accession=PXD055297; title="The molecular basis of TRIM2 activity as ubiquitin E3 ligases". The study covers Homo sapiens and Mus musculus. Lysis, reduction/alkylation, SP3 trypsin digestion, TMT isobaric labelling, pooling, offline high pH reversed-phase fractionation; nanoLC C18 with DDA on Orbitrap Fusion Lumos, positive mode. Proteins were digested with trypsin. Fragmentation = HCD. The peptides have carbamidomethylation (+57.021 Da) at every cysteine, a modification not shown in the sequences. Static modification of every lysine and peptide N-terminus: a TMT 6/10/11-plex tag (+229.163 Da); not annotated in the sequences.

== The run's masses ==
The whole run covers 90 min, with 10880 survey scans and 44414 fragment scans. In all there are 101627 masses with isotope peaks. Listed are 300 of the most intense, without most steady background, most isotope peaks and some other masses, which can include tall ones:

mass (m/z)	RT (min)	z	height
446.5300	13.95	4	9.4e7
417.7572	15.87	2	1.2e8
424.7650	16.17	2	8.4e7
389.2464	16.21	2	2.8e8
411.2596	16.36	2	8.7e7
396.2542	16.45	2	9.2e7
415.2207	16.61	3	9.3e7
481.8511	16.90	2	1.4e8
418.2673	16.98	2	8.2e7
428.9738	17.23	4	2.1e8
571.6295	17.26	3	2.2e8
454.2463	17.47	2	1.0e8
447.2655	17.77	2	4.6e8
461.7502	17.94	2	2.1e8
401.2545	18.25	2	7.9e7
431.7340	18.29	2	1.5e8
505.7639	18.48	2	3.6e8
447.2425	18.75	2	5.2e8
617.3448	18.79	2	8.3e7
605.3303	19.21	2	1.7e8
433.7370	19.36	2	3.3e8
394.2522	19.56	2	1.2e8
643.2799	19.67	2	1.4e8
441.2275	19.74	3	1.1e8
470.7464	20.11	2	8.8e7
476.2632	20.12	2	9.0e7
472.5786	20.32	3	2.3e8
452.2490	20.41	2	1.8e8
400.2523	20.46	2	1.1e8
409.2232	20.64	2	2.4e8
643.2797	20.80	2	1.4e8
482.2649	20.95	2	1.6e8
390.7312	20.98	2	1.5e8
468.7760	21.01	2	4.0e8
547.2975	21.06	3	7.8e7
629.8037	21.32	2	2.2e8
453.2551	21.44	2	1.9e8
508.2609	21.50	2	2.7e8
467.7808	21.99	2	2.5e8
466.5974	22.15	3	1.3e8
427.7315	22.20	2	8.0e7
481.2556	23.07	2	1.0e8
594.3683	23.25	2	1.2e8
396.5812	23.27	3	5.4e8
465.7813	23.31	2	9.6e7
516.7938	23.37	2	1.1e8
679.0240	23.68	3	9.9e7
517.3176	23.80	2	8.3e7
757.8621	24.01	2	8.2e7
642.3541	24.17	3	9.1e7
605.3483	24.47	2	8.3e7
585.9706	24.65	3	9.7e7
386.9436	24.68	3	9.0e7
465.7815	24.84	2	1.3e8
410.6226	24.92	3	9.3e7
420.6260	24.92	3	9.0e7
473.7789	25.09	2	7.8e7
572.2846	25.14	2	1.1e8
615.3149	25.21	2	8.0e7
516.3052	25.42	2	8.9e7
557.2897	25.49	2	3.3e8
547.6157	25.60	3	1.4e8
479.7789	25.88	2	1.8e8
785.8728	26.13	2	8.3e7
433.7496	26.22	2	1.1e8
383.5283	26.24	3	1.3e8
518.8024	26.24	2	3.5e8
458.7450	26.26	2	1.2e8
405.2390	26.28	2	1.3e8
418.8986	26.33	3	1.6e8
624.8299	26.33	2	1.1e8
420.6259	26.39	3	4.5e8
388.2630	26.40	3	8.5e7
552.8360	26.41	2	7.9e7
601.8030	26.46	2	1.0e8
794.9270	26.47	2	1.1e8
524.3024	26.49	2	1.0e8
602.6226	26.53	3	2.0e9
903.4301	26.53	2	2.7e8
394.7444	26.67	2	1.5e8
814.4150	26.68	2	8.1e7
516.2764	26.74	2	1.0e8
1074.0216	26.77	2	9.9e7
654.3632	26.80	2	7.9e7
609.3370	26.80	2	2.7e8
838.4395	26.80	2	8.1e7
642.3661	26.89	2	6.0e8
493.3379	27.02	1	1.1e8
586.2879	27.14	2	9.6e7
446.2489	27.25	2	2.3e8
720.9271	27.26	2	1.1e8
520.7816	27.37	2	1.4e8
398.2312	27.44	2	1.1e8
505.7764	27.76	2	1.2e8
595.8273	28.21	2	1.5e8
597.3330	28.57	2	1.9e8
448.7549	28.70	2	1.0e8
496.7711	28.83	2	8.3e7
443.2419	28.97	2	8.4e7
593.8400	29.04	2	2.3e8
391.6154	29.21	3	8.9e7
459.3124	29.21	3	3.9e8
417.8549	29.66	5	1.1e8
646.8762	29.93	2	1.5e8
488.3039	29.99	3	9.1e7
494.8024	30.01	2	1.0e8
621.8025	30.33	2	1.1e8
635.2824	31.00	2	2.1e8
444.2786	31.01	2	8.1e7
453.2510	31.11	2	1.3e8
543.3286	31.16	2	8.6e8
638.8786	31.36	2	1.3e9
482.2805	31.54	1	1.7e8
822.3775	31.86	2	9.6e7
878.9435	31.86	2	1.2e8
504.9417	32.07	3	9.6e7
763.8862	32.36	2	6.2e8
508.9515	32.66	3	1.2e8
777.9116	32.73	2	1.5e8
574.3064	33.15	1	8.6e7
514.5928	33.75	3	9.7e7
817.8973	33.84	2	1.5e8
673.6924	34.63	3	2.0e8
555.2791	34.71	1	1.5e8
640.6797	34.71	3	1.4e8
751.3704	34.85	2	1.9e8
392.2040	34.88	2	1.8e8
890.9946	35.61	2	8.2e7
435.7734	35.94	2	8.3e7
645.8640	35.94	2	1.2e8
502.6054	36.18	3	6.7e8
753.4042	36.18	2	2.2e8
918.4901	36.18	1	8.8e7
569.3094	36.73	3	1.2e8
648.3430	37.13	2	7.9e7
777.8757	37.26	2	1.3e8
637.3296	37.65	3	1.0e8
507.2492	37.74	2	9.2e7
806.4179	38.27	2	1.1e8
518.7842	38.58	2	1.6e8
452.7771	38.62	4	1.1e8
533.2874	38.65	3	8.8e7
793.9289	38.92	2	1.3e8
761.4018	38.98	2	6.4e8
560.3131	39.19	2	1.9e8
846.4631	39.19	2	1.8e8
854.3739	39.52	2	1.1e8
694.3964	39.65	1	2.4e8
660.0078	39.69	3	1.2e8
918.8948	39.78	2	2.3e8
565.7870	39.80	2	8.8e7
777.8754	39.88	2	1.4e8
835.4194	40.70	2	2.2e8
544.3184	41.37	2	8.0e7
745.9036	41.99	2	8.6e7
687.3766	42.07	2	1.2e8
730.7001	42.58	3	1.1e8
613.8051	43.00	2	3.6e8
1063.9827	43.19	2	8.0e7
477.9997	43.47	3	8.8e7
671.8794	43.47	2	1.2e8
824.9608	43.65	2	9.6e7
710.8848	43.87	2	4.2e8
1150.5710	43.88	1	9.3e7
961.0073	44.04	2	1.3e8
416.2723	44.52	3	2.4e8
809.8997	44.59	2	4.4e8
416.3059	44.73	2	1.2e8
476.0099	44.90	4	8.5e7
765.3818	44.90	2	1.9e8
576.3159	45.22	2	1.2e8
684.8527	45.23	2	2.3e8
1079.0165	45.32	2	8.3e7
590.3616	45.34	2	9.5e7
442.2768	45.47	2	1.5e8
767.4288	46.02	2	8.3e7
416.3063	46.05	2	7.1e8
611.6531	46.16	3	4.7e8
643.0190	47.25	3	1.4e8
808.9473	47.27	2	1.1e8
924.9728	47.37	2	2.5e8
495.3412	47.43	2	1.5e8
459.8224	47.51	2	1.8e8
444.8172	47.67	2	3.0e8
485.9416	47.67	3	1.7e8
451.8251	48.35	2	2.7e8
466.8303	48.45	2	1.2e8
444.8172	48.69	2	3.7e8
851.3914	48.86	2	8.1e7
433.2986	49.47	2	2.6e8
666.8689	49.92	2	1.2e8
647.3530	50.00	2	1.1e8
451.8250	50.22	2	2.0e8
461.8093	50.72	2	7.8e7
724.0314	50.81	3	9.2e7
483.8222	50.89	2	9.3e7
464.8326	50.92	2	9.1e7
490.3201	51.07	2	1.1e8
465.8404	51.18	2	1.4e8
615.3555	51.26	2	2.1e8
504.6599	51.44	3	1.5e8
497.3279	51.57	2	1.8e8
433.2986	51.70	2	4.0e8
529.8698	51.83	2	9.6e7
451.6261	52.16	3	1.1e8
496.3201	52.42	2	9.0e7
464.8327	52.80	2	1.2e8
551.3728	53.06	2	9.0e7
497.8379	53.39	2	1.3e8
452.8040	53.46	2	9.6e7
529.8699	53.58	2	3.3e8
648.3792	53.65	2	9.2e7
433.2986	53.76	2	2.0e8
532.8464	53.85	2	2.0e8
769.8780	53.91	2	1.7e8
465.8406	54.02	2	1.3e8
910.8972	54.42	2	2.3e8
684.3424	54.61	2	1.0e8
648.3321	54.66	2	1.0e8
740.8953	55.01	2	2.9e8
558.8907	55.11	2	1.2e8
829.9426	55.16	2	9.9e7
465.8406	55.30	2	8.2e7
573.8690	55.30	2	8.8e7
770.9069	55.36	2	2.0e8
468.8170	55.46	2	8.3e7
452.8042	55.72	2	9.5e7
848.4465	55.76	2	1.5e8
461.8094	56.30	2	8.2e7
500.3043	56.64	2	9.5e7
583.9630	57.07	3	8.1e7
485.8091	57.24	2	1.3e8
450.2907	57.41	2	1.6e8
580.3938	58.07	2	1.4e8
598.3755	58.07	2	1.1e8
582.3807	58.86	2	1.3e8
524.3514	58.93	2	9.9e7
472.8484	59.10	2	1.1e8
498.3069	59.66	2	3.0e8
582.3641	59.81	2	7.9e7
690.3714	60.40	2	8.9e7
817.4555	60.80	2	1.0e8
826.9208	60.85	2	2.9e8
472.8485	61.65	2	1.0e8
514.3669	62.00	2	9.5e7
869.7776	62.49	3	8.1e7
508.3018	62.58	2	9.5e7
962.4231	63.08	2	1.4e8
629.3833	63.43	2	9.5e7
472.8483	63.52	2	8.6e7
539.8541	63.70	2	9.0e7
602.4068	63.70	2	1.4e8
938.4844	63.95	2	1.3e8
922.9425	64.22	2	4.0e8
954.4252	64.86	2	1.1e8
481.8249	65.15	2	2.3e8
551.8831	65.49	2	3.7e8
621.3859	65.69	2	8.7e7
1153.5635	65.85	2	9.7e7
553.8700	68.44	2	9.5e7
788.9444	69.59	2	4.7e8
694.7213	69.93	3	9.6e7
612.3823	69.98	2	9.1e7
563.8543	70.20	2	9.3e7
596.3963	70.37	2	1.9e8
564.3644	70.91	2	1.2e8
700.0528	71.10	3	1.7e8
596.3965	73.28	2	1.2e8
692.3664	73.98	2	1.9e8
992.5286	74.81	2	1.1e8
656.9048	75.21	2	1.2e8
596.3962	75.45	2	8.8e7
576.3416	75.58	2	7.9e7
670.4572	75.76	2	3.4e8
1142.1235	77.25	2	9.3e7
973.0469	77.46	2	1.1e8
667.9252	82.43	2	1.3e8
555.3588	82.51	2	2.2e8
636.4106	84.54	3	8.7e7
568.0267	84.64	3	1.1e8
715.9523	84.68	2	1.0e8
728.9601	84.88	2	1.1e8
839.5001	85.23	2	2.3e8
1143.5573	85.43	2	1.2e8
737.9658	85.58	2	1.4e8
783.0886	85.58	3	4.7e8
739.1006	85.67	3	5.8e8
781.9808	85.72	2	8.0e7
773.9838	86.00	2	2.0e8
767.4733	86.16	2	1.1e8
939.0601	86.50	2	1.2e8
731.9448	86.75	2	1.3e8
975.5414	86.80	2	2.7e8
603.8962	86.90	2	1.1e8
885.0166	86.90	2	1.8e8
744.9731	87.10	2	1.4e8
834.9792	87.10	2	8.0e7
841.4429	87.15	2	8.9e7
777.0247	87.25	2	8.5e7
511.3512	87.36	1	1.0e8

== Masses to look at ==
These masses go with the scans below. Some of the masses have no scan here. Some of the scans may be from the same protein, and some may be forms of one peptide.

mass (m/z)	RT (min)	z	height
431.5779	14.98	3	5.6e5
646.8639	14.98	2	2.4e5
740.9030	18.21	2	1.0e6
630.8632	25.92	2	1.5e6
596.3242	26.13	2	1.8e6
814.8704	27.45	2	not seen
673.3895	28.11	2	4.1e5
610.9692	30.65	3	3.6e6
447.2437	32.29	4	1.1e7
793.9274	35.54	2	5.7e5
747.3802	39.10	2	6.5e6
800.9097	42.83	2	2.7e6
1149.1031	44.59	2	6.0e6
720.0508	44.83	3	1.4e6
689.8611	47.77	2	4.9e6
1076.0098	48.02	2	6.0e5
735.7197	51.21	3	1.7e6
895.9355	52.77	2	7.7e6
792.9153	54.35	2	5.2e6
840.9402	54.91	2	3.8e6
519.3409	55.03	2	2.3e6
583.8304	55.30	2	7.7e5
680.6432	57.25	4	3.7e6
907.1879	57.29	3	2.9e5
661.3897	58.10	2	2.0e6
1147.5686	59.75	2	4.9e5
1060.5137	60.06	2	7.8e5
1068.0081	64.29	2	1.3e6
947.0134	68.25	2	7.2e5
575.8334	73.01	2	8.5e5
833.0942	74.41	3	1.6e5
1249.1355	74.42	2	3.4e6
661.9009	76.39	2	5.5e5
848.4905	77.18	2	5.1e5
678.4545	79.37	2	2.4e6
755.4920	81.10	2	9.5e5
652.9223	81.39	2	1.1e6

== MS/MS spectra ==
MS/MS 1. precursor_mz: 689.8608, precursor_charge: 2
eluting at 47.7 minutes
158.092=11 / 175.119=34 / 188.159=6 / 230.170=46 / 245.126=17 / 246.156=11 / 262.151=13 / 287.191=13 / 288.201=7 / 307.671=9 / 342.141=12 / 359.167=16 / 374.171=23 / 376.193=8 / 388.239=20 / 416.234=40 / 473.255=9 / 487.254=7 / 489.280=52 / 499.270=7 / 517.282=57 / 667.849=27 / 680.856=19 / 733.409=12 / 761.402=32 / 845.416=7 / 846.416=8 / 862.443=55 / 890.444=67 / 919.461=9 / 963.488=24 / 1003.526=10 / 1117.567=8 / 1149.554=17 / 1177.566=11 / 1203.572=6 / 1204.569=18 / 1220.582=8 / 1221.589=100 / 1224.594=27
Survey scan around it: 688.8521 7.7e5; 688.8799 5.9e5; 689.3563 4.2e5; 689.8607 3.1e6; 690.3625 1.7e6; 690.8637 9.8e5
Assigned peaks: 175.119: y1; 288.201: y2; 761.402: y6; 890.444: y7; 287.191: b1; 388.239: b2; 489.280: b3; 158.092: y1-NH3; 680.856: p-H2O++; 230.170: whole tag
What it could be:
- GTTEDPFNLR [0.65]
- ASEVQEPFSR [0.10]
Another sequence also explains some of the peaks.
Source protein: WD repeat- and FYVE domain-containing protein 4 (Wdfy4, E9Q2M9), if the peptide is right

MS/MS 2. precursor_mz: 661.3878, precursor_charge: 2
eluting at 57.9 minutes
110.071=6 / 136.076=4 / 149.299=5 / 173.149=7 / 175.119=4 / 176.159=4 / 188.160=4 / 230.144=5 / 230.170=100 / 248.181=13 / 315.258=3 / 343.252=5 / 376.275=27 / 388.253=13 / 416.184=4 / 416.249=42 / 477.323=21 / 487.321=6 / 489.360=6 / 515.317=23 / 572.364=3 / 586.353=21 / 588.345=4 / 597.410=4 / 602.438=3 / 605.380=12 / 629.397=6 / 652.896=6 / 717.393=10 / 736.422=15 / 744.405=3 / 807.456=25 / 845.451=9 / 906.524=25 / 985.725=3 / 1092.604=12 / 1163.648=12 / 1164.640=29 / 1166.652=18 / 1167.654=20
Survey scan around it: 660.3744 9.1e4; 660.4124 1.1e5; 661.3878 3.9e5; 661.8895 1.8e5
Assigned peaks: 376.275: y1; 477.323: y2; 605.380: y3; 736.422: y4; 807.456: y5; 906.524: y6; 416.249: b1; 515.317: b2; 586.353: b3; 717.393: b4; 845.451: b5; 388.253: a1; 487.321: a2; 230.170: whole tag
What it could be:
- WVAMQTK [0.99]
Source protein: Cytochrome c oxidase subunit 4 isoform 1, mitochondrial (Cox4i1, P19783)

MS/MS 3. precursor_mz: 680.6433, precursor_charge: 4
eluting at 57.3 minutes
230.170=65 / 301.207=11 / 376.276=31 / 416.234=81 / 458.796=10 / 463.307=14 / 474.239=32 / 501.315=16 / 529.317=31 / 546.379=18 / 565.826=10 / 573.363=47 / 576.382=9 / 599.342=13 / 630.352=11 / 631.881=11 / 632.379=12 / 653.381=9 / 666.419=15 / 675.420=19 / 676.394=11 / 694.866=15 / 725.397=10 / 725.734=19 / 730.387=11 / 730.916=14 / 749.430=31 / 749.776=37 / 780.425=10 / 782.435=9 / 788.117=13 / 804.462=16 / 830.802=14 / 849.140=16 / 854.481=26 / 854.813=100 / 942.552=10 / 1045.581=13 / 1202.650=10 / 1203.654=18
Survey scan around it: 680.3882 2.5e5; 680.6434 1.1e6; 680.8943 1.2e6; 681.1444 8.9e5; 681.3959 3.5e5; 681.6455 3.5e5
Assigned peaks: 376.276: y1; 546.379: y3; 675.420: y4; 804.462: y5; 666.419: y8++; 474.239: b2; 565.826: b6++; 630.352: b7++; 694.866: b8++; 730.387: b9++; 725.397: b13+++; 676.394: p-NH3++++; 230.170: whole tag; 725.734: b13+++ isotope
What it could be:
- EDAVKEEEAVKEEAVK [0.99]
Source protein: Cell cycle and apoptosis regulator protein 2 (Ccar2, Q8VDP4)

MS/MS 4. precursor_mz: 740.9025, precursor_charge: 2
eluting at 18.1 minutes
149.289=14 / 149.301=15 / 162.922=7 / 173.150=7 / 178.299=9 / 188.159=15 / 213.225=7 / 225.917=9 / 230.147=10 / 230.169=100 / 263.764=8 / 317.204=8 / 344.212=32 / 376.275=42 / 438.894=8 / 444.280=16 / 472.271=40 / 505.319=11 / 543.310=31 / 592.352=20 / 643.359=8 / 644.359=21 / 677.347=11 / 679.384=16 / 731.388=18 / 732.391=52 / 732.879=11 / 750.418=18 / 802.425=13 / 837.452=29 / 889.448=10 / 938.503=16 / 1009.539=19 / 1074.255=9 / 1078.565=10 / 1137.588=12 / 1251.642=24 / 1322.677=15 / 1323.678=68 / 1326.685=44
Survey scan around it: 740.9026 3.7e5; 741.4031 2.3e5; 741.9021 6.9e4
Assigned peaks: 376.275: y1; 505.319: y2; 592.352: y3; 679.384: y4; 750.418: y5; 837.452: y6; 938.503: y7; 1009.539: y8; 1137.588: y9; 344.212: b1; 472.271: b2; 543.310: b3; 644.359: b4; 731.388: b5; 802.425: b6; 889.448: b7; 444.280: a2; 732.391: p-NH3++; 230.169: whole tag
What it could be:
- NQATSASSEK [0.99]
Source protein: Centrosomal protein of 170 kDa (Cep170, Q6A065)

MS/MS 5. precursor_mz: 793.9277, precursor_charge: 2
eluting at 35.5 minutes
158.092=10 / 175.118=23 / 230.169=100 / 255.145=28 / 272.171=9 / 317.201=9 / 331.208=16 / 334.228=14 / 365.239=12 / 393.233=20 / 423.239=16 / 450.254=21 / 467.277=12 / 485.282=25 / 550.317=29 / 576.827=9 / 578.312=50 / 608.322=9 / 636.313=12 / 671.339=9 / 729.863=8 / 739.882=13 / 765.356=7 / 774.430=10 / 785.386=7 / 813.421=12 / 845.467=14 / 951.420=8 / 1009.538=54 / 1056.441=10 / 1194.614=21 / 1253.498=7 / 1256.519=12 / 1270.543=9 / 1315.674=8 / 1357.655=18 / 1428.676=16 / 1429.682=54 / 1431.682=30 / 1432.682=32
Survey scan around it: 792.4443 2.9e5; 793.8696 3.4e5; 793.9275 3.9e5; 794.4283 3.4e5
Assigned peaks: 175.118: y1; 272.171: y2; 485.282: y5; 671.339: y7; 813.421: y9; 1009.538: y11; 1194.614: y13; 393.233: b1; 450.254: b2; 578.312: b3; 774.430: b5; 845.467: b6; 1315.674: b12; 158.092: y1-NH3; 255.145: y2-NH3; 365.239: a1; 550.317: a3; 230.169: whole tag
What it could be:
- YGQPVAAGEAAAPR [0.99]
Source protein: RRP12-like protein (Rrp12, Q6P5B0)

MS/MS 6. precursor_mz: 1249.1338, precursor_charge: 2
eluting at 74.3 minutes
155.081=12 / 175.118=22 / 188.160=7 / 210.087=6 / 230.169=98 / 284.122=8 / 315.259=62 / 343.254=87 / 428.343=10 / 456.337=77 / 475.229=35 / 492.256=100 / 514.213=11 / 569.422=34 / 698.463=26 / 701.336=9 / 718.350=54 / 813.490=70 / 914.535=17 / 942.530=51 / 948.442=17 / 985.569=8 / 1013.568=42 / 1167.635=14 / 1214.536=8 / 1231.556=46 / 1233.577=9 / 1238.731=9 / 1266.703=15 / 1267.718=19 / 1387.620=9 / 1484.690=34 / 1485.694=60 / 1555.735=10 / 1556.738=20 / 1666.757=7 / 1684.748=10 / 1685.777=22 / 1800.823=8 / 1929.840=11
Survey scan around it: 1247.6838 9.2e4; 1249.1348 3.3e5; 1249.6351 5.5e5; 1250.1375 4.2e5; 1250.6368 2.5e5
Assigned peaks: 175.118: y1; 492.256: y4; 718.350: y6; 948.442: y8; 1231.556: y11; 1484.690: y14; 1555.735: y15; 343.254: b1; 456.337: b2; 569.422: b3; 698.463: b4; 813.490: b5; 942.530: b6; 1013.568: b7; 1167.635: b9; 1266.703: b10; 475.229: y4-NH3; 1214.536: y11-NH3; 1666.757: y16-H2O; 315.259: a1; 428.343: a2; 914.535: a6; 985.569: a7; 155.081: int(PG); 284.122: int(PGE); 514.213: int(PGETE); 230.169: whole tag; 1485.694: y14 isotope
What it could be:
- ILLEDEAPGVPGETEPEPGYR [0.99]
Source protein: Chromodomain helicase DNA binding protein 3 (Chd3, B1AR17)

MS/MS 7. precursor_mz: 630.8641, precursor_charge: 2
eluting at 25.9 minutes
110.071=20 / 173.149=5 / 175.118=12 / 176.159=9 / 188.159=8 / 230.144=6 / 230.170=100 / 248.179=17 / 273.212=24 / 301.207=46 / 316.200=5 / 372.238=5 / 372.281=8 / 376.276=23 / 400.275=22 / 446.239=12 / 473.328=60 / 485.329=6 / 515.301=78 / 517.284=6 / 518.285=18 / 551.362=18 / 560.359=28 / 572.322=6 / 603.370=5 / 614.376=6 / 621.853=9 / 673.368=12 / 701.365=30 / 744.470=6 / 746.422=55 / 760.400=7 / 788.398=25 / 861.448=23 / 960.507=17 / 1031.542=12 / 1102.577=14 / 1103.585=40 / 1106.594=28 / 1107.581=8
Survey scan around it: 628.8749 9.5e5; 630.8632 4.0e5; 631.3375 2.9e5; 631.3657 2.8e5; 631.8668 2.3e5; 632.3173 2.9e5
Assigned peaks: 376.276: y1; 473.328: y2; 560.359: y3; 746.422: y5; 861.448: y6; 301.207: b1; 400.275: b2; 515.301: b3; 572.322: b4; 701.365: b5; 788.398: b6; 273.212: a1; 372.281: a2; 673.368: a5; 760.400: a6; 621.853: p-H2O++; 230.170: whole tag
What it could be:
- AVN[+0.9840]GESPK [0.99]
Source protein: Centrosomal protein of 170 kDa (Cep170, Q6A065)

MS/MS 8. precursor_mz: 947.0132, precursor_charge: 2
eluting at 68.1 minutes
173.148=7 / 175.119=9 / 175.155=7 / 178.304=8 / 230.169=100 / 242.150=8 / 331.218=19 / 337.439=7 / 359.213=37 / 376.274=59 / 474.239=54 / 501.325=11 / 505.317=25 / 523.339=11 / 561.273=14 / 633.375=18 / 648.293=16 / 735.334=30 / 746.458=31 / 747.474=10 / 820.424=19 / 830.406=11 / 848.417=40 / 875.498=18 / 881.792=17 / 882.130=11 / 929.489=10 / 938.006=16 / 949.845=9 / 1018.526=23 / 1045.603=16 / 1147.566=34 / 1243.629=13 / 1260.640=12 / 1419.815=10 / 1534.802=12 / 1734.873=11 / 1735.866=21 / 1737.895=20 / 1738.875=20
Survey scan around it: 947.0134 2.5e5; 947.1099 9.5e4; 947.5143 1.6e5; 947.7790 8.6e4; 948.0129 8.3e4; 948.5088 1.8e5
Assigned peaks: 376.274: y1; 505.317: y2; 633.375: y3; 746.458: y4; 875.498: y5; 1045.603: y7; 1534.802: y12; 359.213: b1; 474.239: b2; 561.273: b3; 648.293: b4; 735.334: b5; 848.417: b6; 1018.526: b8; 1147.566: b9; 1260.640: b10; 830.406: b6-H2O; 929.489: b7-H2O; 331.218: a1; 820.424: a6; 938.006: p-H2O++; 242.150: int(LQ); 230.169: whole tag
What it could be:
- EDSSSLVAELQEK [0.99]
Source protein: RB1-inducible coiled-coil protein 1 (Rb1cc1, Q9ESK9)

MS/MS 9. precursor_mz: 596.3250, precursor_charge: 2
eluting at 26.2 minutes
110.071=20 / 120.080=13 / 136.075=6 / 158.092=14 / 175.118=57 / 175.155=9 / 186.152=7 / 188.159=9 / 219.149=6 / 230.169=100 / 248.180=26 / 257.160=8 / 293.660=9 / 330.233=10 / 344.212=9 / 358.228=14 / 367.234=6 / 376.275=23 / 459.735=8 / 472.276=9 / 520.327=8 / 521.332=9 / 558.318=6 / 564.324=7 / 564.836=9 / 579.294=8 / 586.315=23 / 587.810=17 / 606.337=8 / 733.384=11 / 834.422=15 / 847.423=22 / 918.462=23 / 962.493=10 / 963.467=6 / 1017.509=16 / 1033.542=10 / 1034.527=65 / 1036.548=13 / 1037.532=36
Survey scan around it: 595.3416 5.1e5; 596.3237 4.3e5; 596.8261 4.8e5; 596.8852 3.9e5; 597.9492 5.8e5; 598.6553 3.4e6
Assigned peaks: 175.118: y1; 606.337: y5; 834.422: y7; 358.228: b1; 472.276: b2; 586.315: b3; 733.384: b4; 847.423: b5; 918.462: b6; 158.092: y1-NH3; 257.160: y2-NH3; 330.233: a1; 558.318: a3; 587.810: p-NH3++; 120.080: imm. F; 230.169: whole tag
What it could be:
- QNNFNAVR [0.99]
Source protein: Beta-galactosidase (lacZ, P00722, Escherichia coli)

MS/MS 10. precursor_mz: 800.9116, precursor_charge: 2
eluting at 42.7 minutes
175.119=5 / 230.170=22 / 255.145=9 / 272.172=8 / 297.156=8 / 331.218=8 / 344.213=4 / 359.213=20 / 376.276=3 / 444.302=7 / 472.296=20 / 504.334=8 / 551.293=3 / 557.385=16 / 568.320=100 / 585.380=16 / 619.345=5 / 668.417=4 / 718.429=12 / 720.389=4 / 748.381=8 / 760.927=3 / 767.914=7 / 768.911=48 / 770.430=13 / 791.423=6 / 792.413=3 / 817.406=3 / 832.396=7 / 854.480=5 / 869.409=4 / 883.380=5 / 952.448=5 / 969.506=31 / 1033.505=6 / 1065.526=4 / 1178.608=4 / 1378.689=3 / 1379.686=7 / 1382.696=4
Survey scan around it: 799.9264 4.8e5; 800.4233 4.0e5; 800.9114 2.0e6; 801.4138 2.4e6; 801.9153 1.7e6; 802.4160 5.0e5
Assigned peaks: 175.119: y1; 272.172: y2; 568.320: y5; 869.409: y8; 359.213: b1; 472.296: b2; 585.380: b3; 1033.505: b7; 255.145: y2-NH3; 551.293: y5-NH3; 952.448: y9-CH4SO; 1065.526: y10-CH4SO; 1178.608: y11-CH4SO; 668.417: b4-CH4SO; 854.480: b6-CH4SO; 969.506: b7-CH4SO; 331.218: a1; 444.302: a2; 557.385: a3; 768.911: p-CH4SO++; 297.156: int(PAQ); 230.170: whole tag
What it could be:
- ELIM[+15.9949]GEDPAQPR [0.99]
Source protein: Chromodomain helicase DNA binding protein 3 (Chd3, B1AR17)

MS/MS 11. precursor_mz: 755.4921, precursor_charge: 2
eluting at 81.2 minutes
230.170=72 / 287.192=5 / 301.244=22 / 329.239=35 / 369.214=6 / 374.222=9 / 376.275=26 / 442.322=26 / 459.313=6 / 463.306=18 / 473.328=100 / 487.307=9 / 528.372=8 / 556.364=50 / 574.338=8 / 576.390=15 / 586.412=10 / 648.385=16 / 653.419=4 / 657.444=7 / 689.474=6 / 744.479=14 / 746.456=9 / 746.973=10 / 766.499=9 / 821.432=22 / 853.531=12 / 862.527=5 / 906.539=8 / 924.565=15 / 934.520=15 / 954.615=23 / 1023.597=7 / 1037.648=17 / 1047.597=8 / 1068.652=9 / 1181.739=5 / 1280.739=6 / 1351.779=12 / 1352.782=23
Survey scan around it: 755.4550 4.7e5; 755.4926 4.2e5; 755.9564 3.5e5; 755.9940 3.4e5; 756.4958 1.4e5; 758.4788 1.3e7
Assigned peaks: 376.275: y1; 473.328: y2; 586.412: y3; 657.444: y4; 744.479: y5; 954.615: y7; 1068.652: y8; 1181.739: y9; 329.239: b1; 442.322: b2; 556.364: b3; 653.419: b4; 766.499: b5; 853.531: b6; 924.565: b7; 1037.648: b8; 301.244: a1; 528.372: a3; 746.973: p-NH3++; 369.214: int(PISA); 230.170: whole tag
What it could be:
- VLNPISALPK [0.99]
Source protein: E3 ubiquitin-protein ligase DZIP3 (Dzip3, Q7TPV2)

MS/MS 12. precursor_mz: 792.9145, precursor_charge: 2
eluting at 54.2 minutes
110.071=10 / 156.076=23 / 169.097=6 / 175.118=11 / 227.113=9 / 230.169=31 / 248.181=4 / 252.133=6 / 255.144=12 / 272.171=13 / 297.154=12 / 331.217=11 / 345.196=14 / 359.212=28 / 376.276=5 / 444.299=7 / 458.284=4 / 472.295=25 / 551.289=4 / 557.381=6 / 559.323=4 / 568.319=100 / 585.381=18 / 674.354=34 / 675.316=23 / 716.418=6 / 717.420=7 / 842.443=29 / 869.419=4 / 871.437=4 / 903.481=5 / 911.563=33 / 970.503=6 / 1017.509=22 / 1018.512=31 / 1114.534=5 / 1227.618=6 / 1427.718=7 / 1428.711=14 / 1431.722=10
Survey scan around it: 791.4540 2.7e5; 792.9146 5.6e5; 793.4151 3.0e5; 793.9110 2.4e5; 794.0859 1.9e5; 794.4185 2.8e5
Compared with scan 10, this peptide measures about 15.99 Da lighter. Recurring here: that scan's b1, b2, b3, y1, y2 and y5. Shifted by that mass: that scan's b7 to 1017.509.
Assigned peaks: 175.118: y1; 272.171: y2; 568.319: y5; 359.212: b1; 472.295: b2; 585.381: b3; 716.418: b4; 1017.509: b7; 255.144: y2-NH3; 551.289: y5-NH3; 331.217: a1; 444.299: a2; 557.381: a3; 169.097: int(PA); 297.154: int(PAQ); 230.169: whole tag
What it could be:
- ELIMGEDPAQPR [0.99]
Source protein: Chromodomain helicase DNA binding protein 3 (Chd3, B1AR17)

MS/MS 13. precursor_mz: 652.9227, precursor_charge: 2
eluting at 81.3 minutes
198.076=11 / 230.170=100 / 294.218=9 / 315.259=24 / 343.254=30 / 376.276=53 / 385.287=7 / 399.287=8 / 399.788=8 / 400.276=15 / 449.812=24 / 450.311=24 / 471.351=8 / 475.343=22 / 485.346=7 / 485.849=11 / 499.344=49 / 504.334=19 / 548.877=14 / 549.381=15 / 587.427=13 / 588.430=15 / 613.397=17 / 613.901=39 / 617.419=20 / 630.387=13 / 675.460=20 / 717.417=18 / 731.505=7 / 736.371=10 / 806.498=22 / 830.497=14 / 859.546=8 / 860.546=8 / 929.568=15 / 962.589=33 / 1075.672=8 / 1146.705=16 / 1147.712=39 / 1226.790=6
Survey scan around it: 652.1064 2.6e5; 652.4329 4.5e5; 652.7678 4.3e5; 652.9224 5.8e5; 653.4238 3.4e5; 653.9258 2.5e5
Assigned peaks: 376.276: y1; 475.343: y2; 588.430: y3; 675.460: y4; 806.498: y5; 962.589: y7; 343.254: b1; 400.276: b2; 499.344: b3; 630.387: b4; 717.417: b5; 830.497: b6; 929.568: b7; 315.259: a1; 471.351: a3; 230.170: whole tag
What it could be:
- IGVMSLVK [0.99]
Source protein: Chromodomain helicase DNA binding protein 3 (Chd3, B1AR17)

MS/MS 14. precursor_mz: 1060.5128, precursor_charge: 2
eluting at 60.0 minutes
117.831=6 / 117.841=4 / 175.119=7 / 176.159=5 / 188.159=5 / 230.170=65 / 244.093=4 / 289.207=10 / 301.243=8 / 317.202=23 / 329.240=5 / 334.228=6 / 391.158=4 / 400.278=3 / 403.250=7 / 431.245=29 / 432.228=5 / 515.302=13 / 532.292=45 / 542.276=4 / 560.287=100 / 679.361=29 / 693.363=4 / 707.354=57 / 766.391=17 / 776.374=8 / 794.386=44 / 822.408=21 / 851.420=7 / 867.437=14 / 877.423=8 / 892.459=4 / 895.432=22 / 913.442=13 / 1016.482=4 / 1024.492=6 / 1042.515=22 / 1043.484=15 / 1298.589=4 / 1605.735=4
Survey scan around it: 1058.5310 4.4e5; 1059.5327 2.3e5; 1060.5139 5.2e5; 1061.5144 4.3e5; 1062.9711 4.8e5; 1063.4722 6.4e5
Assigned peaks: 175.119: y1; 693.363: y6; 822.408: y7; 1605.735: y13; 329.240: b1; 400.278: b2; 515.302: b3; 892.459: b6; 1298.589: b9; 301.243: a1; 230.170: whole tag
What it could be:
- VADFTEQYN[+0.9840]EQYGAVR [0.70]
Source protein: RNA-binding protein 4B (Rbm4b, Q8VE92), if the peptide is right

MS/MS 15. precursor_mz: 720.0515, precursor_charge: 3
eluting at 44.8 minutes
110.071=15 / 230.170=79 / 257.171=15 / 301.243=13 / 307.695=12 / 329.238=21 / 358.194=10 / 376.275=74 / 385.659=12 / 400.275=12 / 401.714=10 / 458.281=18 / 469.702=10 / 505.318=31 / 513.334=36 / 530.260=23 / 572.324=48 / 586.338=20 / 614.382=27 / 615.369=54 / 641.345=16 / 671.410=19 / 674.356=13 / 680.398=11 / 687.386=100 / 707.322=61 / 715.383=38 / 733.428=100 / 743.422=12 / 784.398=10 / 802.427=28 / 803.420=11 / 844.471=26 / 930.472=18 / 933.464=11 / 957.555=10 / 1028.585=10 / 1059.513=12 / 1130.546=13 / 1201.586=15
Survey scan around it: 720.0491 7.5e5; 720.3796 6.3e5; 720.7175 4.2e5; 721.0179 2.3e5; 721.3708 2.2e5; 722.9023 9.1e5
Assigned peaks: 376.275: y1; 513.334: y2; 257.171: y2++; 614.382: y3; 307.695: y3++; 743.422: y4; 844.471: y5; 957.555: y6; 1028.585: y7; 458.281: b2; 586.338: b3; 715.383: b4; 930.472: b6; 1059.513: b7; 1130.546: b8; 1201.586: b9; 784.398: b5-H2O; 687.386: a4; 110.071: imm. H; 230.170: whole tag
What it could be:
- IDQESQEAALTETHK [0.99]
Source protein: Formin-2 (Fmn2, Q9JL04)

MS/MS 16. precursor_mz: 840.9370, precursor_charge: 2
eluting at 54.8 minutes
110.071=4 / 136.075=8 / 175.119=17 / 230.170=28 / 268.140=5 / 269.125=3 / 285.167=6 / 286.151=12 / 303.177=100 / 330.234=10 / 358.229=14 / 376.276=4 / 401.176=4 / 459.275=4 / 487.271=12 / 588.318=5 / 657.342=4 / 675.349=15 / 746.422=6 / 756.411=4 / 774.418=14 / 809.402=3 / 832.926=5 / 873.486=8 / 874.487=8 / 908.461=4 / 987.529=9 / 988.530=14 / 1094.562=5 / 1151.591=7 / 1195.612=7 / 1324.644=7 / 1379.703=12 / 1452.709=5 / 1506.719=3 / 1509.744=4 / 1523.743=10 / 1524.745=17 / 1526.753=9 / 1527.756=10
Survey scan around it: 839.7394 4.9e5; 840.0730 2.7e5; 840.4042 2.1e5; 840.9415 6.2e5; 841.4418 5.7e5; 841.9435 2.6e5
Assigned peaks: 175.119: y1; 303.177: y2; 358.229: b1; 487.271: b2; 588.318: b3; 675.349: b4; 774.418: b5; 873.486: b6; 987.529: b7; 285.167: y2-H2O; 286.151: y2-NH3; 401.176: y3-NH3; 657.342: b4-H2O; 756.411: b5-H2O; 330.234: a1; 459.275: a2; 746.422: a5; 136.075: imm. Y; 230.170: whole tag; 874.487: b6 isotope
What it could be:
- QETSVVNYIDQR [0.99]
Source protein: Proton-activated chloride channel (Pacc1, Q9D771)

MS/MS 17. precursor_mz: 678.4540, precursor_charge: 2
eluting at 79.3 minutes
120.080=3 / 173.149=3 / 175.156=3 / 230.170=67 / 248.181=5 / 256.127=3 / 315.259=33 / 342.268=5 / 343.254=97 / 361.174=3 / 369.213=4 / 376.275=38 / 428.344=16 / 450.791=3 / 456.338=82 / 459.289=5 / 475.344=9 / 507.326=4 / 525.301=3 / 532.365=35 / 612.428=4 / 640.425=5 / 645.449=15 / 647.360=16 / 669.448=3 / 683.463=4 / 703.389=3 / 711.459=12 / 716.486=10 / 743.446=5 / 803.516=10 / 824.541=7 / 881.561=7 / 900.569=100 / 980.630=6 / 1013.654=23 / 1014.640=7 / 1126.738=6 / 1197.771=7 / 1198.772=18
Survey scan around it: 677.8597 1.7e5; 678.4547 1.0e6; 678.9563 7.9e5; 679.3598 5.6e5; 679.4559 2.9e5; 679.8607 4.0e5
Assigned peaks: 376.275: y1; 475.344: y2; 532.365: y3; 645.449: y4; 716.486: y5; 803.516: y6; 900.569: y7; 450.791: y7++; 1013.654: y8; 507.326: y8++; 343.254: b1; 456.338: b2; 640.425: b4; 711.459: b5; 824.541: b6; 881.561: b7; 980.630: b8; 315.259: a1; 428.344: a2; 612.428: a4; 683.463: a5; 669.448: p-H2O++; 256.127: int(PSA); 369.213: int(LPSA); 525.301: int(PSALGV); 230.170: whole tag
What it could be:
- LLPSALGVK [0.99]
Source protein: Chromodomain helicase DNA binding protein 3 (Chd3, B1AR17)

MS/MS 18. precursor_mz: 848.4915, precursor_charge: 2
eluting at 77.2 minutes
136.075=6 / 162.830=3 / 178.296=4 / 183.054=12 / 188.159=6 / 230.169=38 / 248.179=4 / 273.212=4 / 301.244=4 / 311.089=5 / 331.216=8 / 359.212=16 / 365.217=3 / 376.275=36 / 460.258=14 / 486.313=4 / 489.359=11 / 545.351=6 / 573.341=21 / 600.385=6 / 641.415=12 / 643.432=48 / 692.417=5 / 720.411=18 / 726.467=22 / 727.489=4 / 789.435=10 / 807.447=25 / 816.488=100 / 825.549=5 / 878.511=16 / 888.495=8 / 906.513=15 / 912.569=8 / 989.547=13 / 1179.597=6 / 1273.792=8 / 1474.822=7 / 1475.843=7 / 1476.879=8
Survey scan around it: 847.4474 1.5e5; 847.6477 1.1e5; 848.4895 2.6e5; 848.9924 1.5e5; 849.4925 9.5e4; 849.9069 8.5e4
Assigned peaks: 376.275: y1; 489.359: y2; 643.432: y4; 359.212: b1; 460.258: b2; 573.341: b3; 720.411: b4; 807.447: b5; 906.513: b6; 726.467: y5-CH4SO; 912.569: y7-CH4SO; 789.435: b5-H2O; 888.495: b6-H2O; 989.547: b7-CH4SO; 331.216: a1; 545.351: a3; 692.417: a4; 878.511: a6; 816.488: p-CH4SO++; 230.169: whole tag
What it could be:
- ETLFSVM[+15.9949]PGLK [0.99]
Source protein: Inter-alpha-trypsin inhibitor heavy chain H4 (ITIH4, Q14624, Homo sapiens)

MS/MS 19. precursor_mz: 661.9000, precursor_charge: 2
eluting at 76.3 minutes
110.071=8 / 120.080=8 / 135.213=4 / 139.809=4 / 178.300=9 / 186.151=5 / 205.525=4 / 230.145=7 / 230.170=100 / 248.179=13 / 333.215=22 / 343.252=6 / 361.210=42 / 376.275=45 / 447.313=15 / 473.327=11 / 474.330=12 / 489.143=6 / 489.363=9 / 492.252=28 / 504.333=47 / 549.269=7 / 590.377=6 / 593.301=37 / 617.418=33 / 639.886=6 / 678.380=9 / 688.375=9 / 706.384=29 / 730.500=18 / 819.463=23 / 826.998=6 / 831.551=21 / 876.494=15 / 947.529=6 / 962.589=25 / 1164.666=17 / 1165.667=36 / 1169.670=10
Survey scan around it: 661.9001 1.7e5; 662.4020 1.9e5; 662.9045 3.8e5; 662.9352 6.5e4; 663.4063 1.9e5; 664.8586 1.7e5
Assigned peaks: 376.275: y1; 447.313: y2; 504.333: y3; 617.418: y4; 730.500: y5; 831.551: y6; 962.589: y7; 361.210: b1; 492.252: b2; 593.301: b3; 706.384: b4; 819.463: b5; 876.494: b6; 947.529: b7; 688.375: b4-H2O; 333.215: a1; 230.170: whole tag
What it could be:
- MMTILGAK [0.99]
Source protein: Chromodomain helicase DNA binding protein 3 (Chd3, B1AR17)

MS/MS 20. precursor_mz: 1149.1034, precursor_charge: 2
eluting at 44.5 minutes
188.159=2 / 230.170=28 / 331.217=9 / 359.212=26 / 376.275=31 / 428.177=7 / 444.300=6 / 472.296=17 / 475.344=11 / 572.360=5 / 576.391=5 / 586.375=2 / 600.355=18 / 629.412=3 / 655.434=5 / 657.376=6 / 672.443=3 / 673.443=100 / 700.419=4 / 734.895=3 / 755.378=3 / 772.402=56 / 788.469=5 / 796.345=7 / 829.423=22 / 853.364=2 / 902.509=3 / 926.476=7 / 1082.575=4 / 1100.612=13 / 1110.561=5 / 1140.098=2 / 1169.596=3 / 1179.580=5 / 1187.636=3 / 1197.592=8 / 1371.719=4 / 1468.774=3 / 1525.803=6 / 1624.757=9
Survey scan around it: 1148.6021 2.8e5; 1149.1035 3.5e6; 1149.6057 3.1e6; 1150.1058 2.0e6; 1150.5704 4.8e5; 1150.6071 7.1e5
Assigned peaks: 376.275: y1; 475.344: y2; 576.391: y3; 673.443: y4; 788.469: y5; 902.509: y6; 1100.612: y8; 1187.636: y9; 1371.719: y11; 1468.774: y12; 734.895: y12++; 1525.803: y13; 359.212: b1; 472.296: b2; 600.355: b3; 657.376: b4; 772.402: b5; 829.423: b6; 926.476: b7; 1110.561: b9; 1197.592: b10; 1624.757: b14; 655.434: y4-H2O; 755.378: b5-NH3; 1179.580: b10-H2O; 331.217: a1; 444.300: a2; 572.360: a3; 1169.596: a10; 1140.098: p-H2O++; 428.177: int(PTND); 230.170: whole tag
What it could be:
- ELQGDGPPSSPTNDPTVK [0.99]
Source protein: Chromodomain helicase DNA binding protein 3 (Chd3, B1AR17)

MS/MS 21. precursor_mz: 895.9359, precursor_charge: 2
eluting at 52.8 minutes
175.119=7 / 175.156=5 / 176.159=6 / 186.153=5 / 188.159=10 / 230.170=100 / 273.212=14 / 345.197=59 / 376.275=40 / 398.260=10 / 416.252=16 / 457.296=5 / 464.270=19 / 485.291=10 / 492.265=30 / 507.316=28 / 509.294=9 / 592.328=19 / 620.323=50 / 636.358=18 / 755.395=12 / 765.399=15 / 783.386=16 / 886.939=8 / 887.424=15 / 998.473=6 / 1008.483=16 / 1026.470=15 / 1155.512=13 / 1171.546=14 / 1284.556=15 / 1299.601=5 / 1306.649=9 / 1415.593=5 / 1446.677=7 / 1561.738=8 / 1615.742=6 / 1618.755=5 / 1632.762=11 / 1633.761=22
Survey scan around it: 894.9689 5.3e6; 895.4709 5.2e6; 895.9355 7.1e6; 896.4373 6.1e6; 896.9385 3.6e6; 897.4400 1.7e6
Assigned peaks: 376.275: y1; 507.316: y2; 636.358: y3; 765.399: y4; 1008.483: y6; 1171.546: y7; 1299.601: y8; 1446.677: y9; 345.197: b1; 492.265: b2; 620.323: b3; 783.386: b4; 1026.470: b6; 1155.512: b7; 1284.556: b8; 1415.593: b9; 464.270: a2; 592.328: a3; 755.395: a4; 998.473: a6; 887.424: p-NH3++; 230.170: whole tag
What it could be:
- DFQYNEEEMK [0.99]
Source protein: V-type proton ATPase subunit C 1 (Atp6v1c1, Q9Z1G3)

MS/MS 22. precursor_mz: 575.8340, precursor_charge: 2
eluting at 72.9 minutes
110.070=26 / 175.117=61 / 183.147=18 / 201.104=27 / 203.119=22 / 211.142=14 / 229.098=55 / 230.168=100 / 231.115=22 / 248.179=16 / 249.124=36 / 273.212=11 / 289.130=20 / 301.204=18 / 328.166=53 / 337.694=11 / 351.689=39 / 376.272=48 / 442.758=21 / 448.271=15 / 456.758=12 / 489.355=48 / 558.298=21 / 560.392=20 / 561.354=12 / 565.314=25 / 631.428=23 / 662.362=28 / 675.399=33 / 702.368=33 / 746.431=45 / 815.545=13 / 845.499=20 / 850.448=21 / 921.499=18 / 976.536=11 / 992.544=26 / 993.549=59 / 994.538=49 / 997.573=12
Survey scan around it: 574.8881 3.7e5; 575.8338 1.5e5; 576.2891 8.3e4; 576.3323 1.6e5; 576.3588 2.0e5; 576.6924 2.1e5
Assigned peaks: 175.117: y1; 850.448: y7; 301.204: b1; 448.271: b2; 561.354: b3; 675.399: b4; 746.431: b5; 845.499: b6; 976.536: b7; 289.130: y2-NH3; 273.212: a1; 230.168: whole tag
What it could be:
- AFLNAVMR [0.99]
Source protein: Chromodomain helicase DNA binding protein 3 (Chd3, B1AR17)

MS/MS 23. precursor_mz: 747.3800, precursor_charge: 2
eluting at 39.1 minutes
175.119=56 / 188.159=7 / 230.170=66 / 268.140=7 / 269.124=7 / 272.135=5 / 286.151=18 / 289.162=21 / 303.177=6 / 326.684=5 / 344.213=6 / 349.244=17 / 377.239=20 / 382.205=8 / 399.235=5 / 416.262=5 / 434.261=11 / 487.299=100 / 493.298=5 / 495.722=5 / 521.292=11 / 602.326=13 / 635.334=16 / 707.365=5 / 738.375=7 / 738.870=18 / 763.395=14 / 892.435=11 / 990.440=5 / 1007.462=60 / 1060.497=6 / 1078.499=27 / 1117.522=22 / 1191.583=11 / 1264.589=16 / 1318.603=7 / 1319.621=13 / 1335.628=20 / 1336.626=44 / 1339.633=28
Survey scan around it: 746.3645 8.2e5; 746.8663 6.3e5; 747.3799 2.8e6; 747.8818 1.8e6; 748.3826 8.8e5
Assigned peaks: 175.119: y1; 303.177: y2; 416.262: y3; 487.299: y4; 602.326: y5; 1060.497: y9; 1117.522: y10; 377.239: b1; 434.261: b2; 521.292: b3; 635.334: b4; 763.395: b5; 892.435: b6; 1007.462: b7; 1078.499: b8; 1191.583: b9; 286.151: y2-NH3; 399.235: y3-NH3; 990.440: b7-NH3; 349.244: a1; 493.298: a3; 738.375: p-H2O++; 738.870: p-NH3++; 230.170: whole tag
What it could be:
- FGSNQEDALQR [0.99]
Source protein: RRP12-like protein (Rrp12, Q6P5B0)

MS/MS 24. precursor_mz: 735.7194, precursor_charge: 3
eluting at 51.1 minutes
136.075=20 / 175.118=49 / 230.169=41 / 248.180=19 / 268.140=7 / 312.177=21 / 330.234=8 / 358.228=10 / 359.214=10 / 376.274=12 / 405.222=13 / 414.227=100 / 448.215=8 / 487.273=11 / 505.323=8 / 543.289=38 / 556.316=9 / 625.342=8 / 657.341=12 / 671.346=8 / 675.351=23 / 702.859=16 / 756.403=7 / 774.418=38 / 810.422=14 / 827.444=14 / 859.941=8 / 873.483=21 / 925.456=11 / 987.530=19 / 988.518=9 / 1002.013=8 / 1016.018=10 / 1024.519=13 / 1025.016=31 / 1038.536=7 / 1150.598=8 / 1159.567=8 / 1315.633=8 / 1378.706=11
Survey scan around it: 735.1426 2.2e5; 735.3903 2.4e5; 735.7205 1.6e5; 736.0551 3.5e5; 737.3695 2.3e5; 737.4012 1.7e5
Against scan 16, this peptide measures about 524.28 Da heavier. Recurring here: that scan's b1, b2, b4, b5, b6, b7 and y1. Moved by the same mass: scan 16's y2 to 827.444 (y7 here).
Assigned peaks: 175.118: y1; 543.289: y5; 827.444: y7; 414.227: y7++; 859.941: y15++; 358.228: b1; 487.273: b2; 675.351: b4; 774.418: b5; 873.483: b6; 987.530: b7; 1150.598: b8; 1378.706: b10; 1016.018: b16++; 810.422: y7-NH3; 405.222: y7-H2O++; 925.456: y8-NH3; 1038.536: y9-NH3; 1315.633: y11-NH3; 657.341: b4-H2O; 756.403: b5-H2O; 330.234: a1; 136.075: imm. Y; 230.169: whole tag
What it could be:
- QETSVVNYIDQRPAAER [0.99]
Source protein: Proton-activated chloride channel (Pacc1, Q9D771)

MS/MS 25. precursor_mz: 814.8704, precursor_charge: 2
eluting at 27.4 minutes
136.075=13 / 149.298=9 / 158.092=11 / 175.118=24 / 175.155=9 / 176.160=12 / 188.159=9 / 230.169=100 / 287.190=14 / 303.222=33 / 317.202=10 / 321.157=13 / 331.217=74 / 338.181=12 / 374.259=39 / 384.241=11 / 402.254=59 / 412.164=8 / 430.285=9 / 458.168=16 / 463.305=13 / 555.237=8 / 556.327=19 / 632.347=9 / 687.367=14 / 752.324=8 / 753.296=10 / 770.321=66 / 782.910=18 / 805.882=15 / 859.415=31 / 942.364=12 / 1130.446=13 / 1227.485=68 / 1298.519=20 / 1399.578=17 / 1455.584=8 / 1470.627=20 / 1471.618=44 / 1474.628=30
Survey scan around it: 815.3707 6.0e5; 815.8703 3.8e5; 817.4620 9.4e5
Assigned peaks: 175.118: y1; 338.181: y2; 555.237: y4; 770.321: y6; 942.364: y8; 1227.485: y11; 1298.519: y12; 331.217: b1; 402.254: b2; 556.327: b4; 687.367: b5; 859.415: b7; 158.092: y1-NH3; 321.157: y2-NH3; 753.296: y6-NH3; 384.241: b2-H2O; 303.222: a1; 374.259: a2; 458.168: int(PGMGD); 136.075: imm. Y; 230.169: whole tag
What it could be:
- TAPGMGDQSGCYR [0.99]
Source protein: RNA-binding protein 4B (Rbm4b, Q8VE92) (or a close relative)

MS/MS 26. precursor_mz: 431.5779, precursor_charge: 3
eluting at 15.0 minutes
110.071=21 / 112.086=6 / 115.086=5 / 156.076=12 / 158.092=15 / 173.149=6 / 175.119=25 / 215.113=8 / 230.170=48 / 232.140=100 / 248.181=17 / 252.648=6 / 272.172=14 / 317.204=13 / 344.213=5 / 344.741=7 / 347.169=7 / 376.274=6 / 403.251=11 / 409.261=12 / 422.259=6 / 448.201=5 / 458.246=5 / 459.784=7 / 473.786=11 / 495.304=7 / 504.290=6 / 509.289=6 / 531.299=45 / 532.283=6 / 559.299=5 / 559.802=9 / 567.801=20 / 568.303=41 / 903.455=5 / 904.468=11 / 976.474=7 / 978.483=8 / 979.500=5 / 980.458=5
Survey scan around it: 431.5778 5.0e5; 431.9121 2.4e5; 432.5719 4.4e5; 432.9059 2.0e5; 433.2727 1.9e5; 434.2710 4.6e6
Assigned peaks: 175.119: y1; 232.140: y2; 347.169: y3; 344.741: b2++; 409.261: b3++; 473.786: b4++; 531.299: b5++; 559.802: b6++; 158.092: y1-NH3; 215.113: y2-NH3; 112.086: imm. R-NH3; 230.170: whole tag
What it could be:
- TKEEDGR [0.95]
Source protein: Proton-activated chloride channel (Pacc1, Q9D771)

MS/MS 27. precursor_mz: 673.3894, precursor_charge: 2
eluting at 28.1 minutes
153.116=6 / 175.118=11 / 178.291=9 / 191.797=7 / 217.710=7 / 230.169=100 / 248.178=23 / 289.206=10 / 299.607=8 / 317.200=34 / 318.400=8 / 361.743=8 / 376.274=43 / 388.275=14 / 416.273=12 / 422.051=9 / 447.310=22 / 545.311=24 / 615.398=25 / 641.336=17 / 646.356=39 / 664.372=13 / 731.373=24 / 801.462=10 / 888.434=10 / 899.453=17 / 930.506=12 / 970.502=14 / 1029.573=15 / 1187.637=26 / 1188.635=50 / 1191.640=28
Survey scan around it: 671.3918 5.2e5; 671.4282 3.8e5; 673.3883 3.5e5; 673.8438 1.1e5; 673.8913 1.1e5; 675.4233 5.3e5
Assigned peaks: 376.274: y1; 447.310: y2; 615.398: y4; 801.462: y6; 930.506: y7; 1029.573: y8; 317.200: b1; 545.311: b3; 731.373: b5; 970.502: b8; 289.206: a1; 388.275: a2; 230.169: whole tag
What it could be:
- SVEEGPAAK [0.99]
Source protein: MKIAA0218 protein (Tatdn2, Q571H2)

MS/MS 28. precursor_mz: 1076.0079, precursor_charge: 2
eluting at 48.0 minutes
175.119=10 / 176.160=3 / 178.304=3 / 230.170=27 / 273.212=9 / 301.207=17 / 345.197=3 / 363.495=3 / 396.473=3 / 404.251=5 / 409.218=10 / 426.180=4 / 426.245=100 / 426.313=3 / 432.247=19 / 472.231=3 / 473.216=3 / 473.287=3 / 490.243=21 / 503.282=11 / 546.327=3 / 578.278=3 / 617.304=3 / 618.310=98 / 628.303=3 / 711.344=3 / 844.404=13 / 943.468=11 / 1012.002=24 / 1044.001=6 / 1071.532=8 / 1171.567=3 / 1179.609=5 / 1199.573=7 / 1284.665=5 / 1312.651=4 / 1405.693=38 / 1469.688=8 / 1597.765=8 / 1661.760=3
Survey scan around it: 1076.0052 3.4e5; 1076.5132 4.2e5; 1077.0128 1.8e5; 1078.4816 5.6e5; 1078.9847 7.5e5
Assigned peaks: 175.119: y1; 490.243: y4; 301.207: b1; 432.247: b2; 503.282: b3; 618.310: b4; 844.404: b6; 943.468: b7; 1071.532: b8; 1199.573: b9; 1661.760: b13; 426.245: y4-CH4SO; 472.231: y4-H2O; 473.216: y4-NH3; 628.303: y6-CH4SO; 1597.765: b13-CH4SO; 273.212: a1; 404.251: a2; 1044.001: p-CH4SO++; 230.170: whole tag
What it could be:
- AMADPEVQQIM[+15.9949]SDPAM[+15.9949]R [0.99]
Source protein: Stress-induced-phosphoprotein 1 (Stip1, Q60864)

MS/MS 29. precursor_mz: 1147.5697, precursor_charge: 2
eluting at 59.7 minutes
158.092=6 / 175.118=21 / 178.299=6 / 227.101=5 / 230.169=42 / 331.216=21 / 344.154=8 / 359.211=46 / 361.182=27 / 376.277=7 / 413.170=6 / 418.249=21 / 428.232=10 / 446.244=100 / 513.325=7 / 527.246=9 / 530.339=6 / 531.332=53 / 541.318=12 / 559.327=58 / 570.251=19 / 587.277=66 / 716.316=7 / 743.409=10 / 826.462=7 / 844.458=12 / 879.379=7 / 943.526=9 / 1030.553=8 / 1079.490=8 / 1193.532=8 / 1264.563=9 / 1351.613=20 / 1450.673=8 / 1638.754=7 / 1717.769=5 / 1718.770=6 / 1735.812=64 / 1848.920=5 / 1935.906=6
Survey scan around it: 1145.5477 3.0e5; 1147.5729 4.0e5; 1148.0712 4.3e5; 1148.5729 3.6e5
Assigned peaks: 175.118: y1; 361.182: y3; 587.277: y5; 716.316: y6; 879.379: y7; 1079.490: y9; 1193.532: y10; 1264.563: y11; 1351.613: y12; 1450.673: y13; 1638.754: y15; 1735.812: y16; 1935.906: y18; 359.211: b1; 446.244: b2; 559.327: b3; 743.409: b5; 844.458: b6; 943.526: b7; 1030.553: b8; 158.092: y1-NH3; 344.154: y3-NH3; 570.251: y5-NH3; 1718.770: y16-NH3; 428.232: b2-H2O; 541.318: b3-H2O; 331.216: a1; 418.249: a2; 531.332: a3; 227.101: int(EP); 230.169: whole tag
What it could be:
- ESLPSTVSANSLYEPEGER [0.99]
Source protein: Arf-GAP with coiled-coil, ANK repeat and PH domain-containing protein 2 (Acap2, Q6ZQK5)

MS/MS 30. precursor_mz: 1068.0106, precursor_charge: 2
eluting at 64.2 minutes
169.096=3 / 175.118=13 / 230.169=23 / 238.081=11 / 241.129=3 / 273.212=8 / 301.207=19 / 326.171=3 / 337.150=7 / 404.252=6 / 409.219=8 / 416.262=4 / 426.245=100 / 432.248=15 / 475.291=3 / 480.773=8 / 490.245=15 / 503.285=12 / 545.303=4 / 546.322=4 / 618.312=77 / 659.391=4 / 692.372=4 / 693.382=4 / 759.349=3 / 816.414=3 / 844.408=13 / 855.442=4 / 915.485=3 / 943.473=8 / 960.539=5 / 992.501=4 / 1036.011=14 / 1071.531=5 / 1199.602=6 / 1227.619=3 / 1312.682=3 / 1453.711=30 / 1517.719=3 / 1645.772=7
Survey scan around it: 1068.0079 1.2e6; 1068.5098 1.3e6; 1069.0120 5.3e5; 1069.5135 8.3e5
Relative to scan 28, the neutral mass is about 15.99 Da lighter. Recurring here: that scan's b2, b3, b4, b6, b7, b8, y1 and y4. Shifted by that mass: scan 28's b13 to 1645.772.
Assigned peaks: 175.118: y1; 490.245: y4; 1517.719: y13; 759.349: y13++; 301.207: b1; 432.248: b2; 503.285: b3; 618.312: b4; 844.408: b6; 943.473: b7; 1071.531: b8; 1199.602: b9; 1312.682: b10; 1645.772: b13; 426.245: y4-CH4SO; 1227.619: y11-CH4SO; 1453.711: y13-CH4SO; 273.212: a1; 404.252: a2; 475.291: a3; 816.414: a6; 915.485: a7; 1036.011: p-CH4SO++; 169.096: int(PA); 326.171: int(PEV); 230.169: whole tag
What it could be:
- AMADPEVQQIMSDPAM[+15.9949]R [0.99]
Source protein: Stress-induced-phosphoprotein 1 (Stip1, Q60864)

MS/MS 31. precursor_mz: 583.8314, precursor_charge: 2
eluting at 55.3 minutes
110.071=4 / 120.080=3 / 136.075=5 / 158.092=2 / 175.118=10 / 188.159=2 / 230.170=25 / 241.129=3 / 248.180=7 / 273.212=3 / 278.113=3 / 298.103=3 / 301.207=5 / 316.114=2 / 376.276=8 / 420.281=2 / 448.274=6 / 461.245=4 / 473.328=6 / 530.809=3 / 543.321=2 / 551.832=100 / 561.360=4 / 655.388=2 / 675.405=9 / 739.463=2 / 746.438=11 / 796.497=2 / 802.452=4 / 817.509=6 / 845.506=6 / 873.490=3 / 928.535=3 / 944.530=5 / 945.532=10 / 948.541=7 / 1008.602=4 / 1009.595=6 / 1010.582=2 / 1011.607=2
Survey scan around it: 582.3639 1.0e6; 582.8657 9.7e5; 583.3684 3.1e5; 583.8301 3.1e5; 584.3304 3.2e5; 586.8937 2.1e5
Relative to scan 22, the neutral mass is about 15.99 Da heavier. Shared peaks include scan 22's b1, b2, b3, b4, b5, b6 and y1.
Assigned peaks: 175.118: y1; 301.207: b1; 448.274: b2; 561.360: b3; 675.405: b4; 746.438: b5; 845.506: b6; 158.092: y1-NH3; 655.388: y6-CH4SO; 802.452: y7-CH4SO; 273.212: a1; 420.281: a2; 817.509: a6; 551.832: p-CH4SO++; 120.080: imm. F; 230.170: whole tag
What it could be:
- AFLNAVM[+15.9949]R [0.99]
Source protein: Chromodomain helicase DNA binding protein 3 (Chd3, B1AR17)

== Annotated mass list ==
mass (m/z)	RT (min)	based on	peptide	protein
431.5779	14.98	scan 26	TKEEDGR	Pacc1
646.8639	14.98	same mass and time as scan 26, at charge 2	TKEEDGR	Pacc1
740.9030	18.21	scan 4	NQATSASSEK	Cep170
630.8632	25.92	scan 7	AVN[+0.9840]GESPK	Cep170
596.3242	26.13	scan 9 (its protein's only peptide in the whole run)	QNNFNAVR	lacZ (rests on one peptide)
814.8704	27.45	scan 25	TAPGMGDQSGCYR	Rbm4b (or a close relative)
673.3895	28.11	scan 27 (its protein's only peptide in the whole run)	SVEEGPAAK	Tatdn2 (rests on one peptide)
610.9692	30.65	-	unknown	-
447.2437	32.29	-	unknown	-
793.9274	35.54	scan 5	YGQPVAAGEAAAPR	Rrp12
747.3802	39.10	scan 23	FGSNQEDALQR	Rrp12
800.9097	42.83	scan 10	ELIM[+15.9949]GEDPAQPR	Chd3
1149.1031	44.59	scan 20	ELQGDGPPSSPTNDPTVK	Chd3
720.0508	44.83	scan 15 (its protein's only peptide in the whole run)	IDQESQEAALTETHK	Fmn2 (rests on one peptide)
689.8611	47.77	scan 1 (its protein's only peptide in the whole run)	GTTEDPFNLR (uncertain)	Wdfy4, if the peptide is right (rests on one peptide)
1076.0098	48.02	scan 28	AMADPEVQQIM[+15.9949]SDPAM[+15.9949]R	Stip1
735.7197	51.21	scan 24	QETSVVNYIDQRPAAER	Pacc1
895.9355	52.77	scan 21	DFQYNEEEMK	Atp6v1c1
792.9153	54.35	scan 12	ELIMGEDPAQPR	Chd3
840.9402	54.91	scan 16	QETSVVNYIDQR	Pacc1
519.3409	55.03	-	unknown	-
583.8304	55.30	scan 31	AFLNAVM[+15.9949]R	Chd3
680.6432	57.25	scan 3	EDAVKEEEAVKEEAVK	Ccar2
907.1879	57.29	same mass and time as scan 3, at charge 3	EDAVKEEEAVKEEAVK	Ccar2
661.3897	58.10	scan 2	WVAMQTK	Cox4i1
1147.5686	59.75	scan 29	ESLPSTVSANSLYEPEGER	Acap2
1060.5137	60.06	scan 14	VADFTEQYN[+0.9840]EQYGAVR (uncertain)	Rbm4b, if the peptide is right
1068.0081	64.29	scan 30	AMADPEVQQIMSDPAM[+15.9949]R	Stip1
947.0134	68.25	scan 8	EDSSSLVAELQEK	Rb1cc1
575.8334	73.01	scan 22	AFLNAVMR	Chd3
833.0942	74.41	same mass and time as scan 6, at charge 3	ILLEDEAPGVPGETEPEPGYR	Chd3
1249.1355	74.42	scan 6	ILLEDEAPGVPGETEPEPGYR	Chd3
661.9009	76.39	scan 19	MMTILGAK	Chd3
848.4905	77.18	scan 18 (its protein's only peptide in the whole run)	ETLFSVM[+15.9949]PGLK	ITIH4 (rests on one peptide)
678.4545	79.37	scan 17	LLPSALGVK	Chd3
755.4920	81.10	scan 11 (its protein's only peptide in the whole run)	VLNPISALPK	Dzip3 (rests on one peptide)
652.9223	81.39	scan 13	IGVMSLVK	Chd3

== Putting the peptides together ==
- Scans 4 and 7: 2 peptides of Centrosomal protein of 170 kDa (Cep170, Q6A065). These scans cover residues 478-487 and 697-704 of its 1588 residues.
- Scans 5 and 23: 2 peptides of RRP12-like protein (Rrp12, Q6P5B0). These scans cover residues 698-711 and 892-902 of its 1295 residues.
- Scans 6, 10, 12, 13, 17, 19, 20, 22 and 31: 7 peptides of Chromodomain helicase DNA binding protein 3 (Chd3, B1AR17). These scans cover residues 92-100, 237-244, 737-748, 756-773, 1471-1478, 1544-1551 and 1667-1687 of its 2055 residues.
- Scans 16, 24 and 26: 3 peptides of Proton-activated chloride channel (Pacc1, Q9D771). These scans cover residues 247-253 and 260-276 of its 350 residues.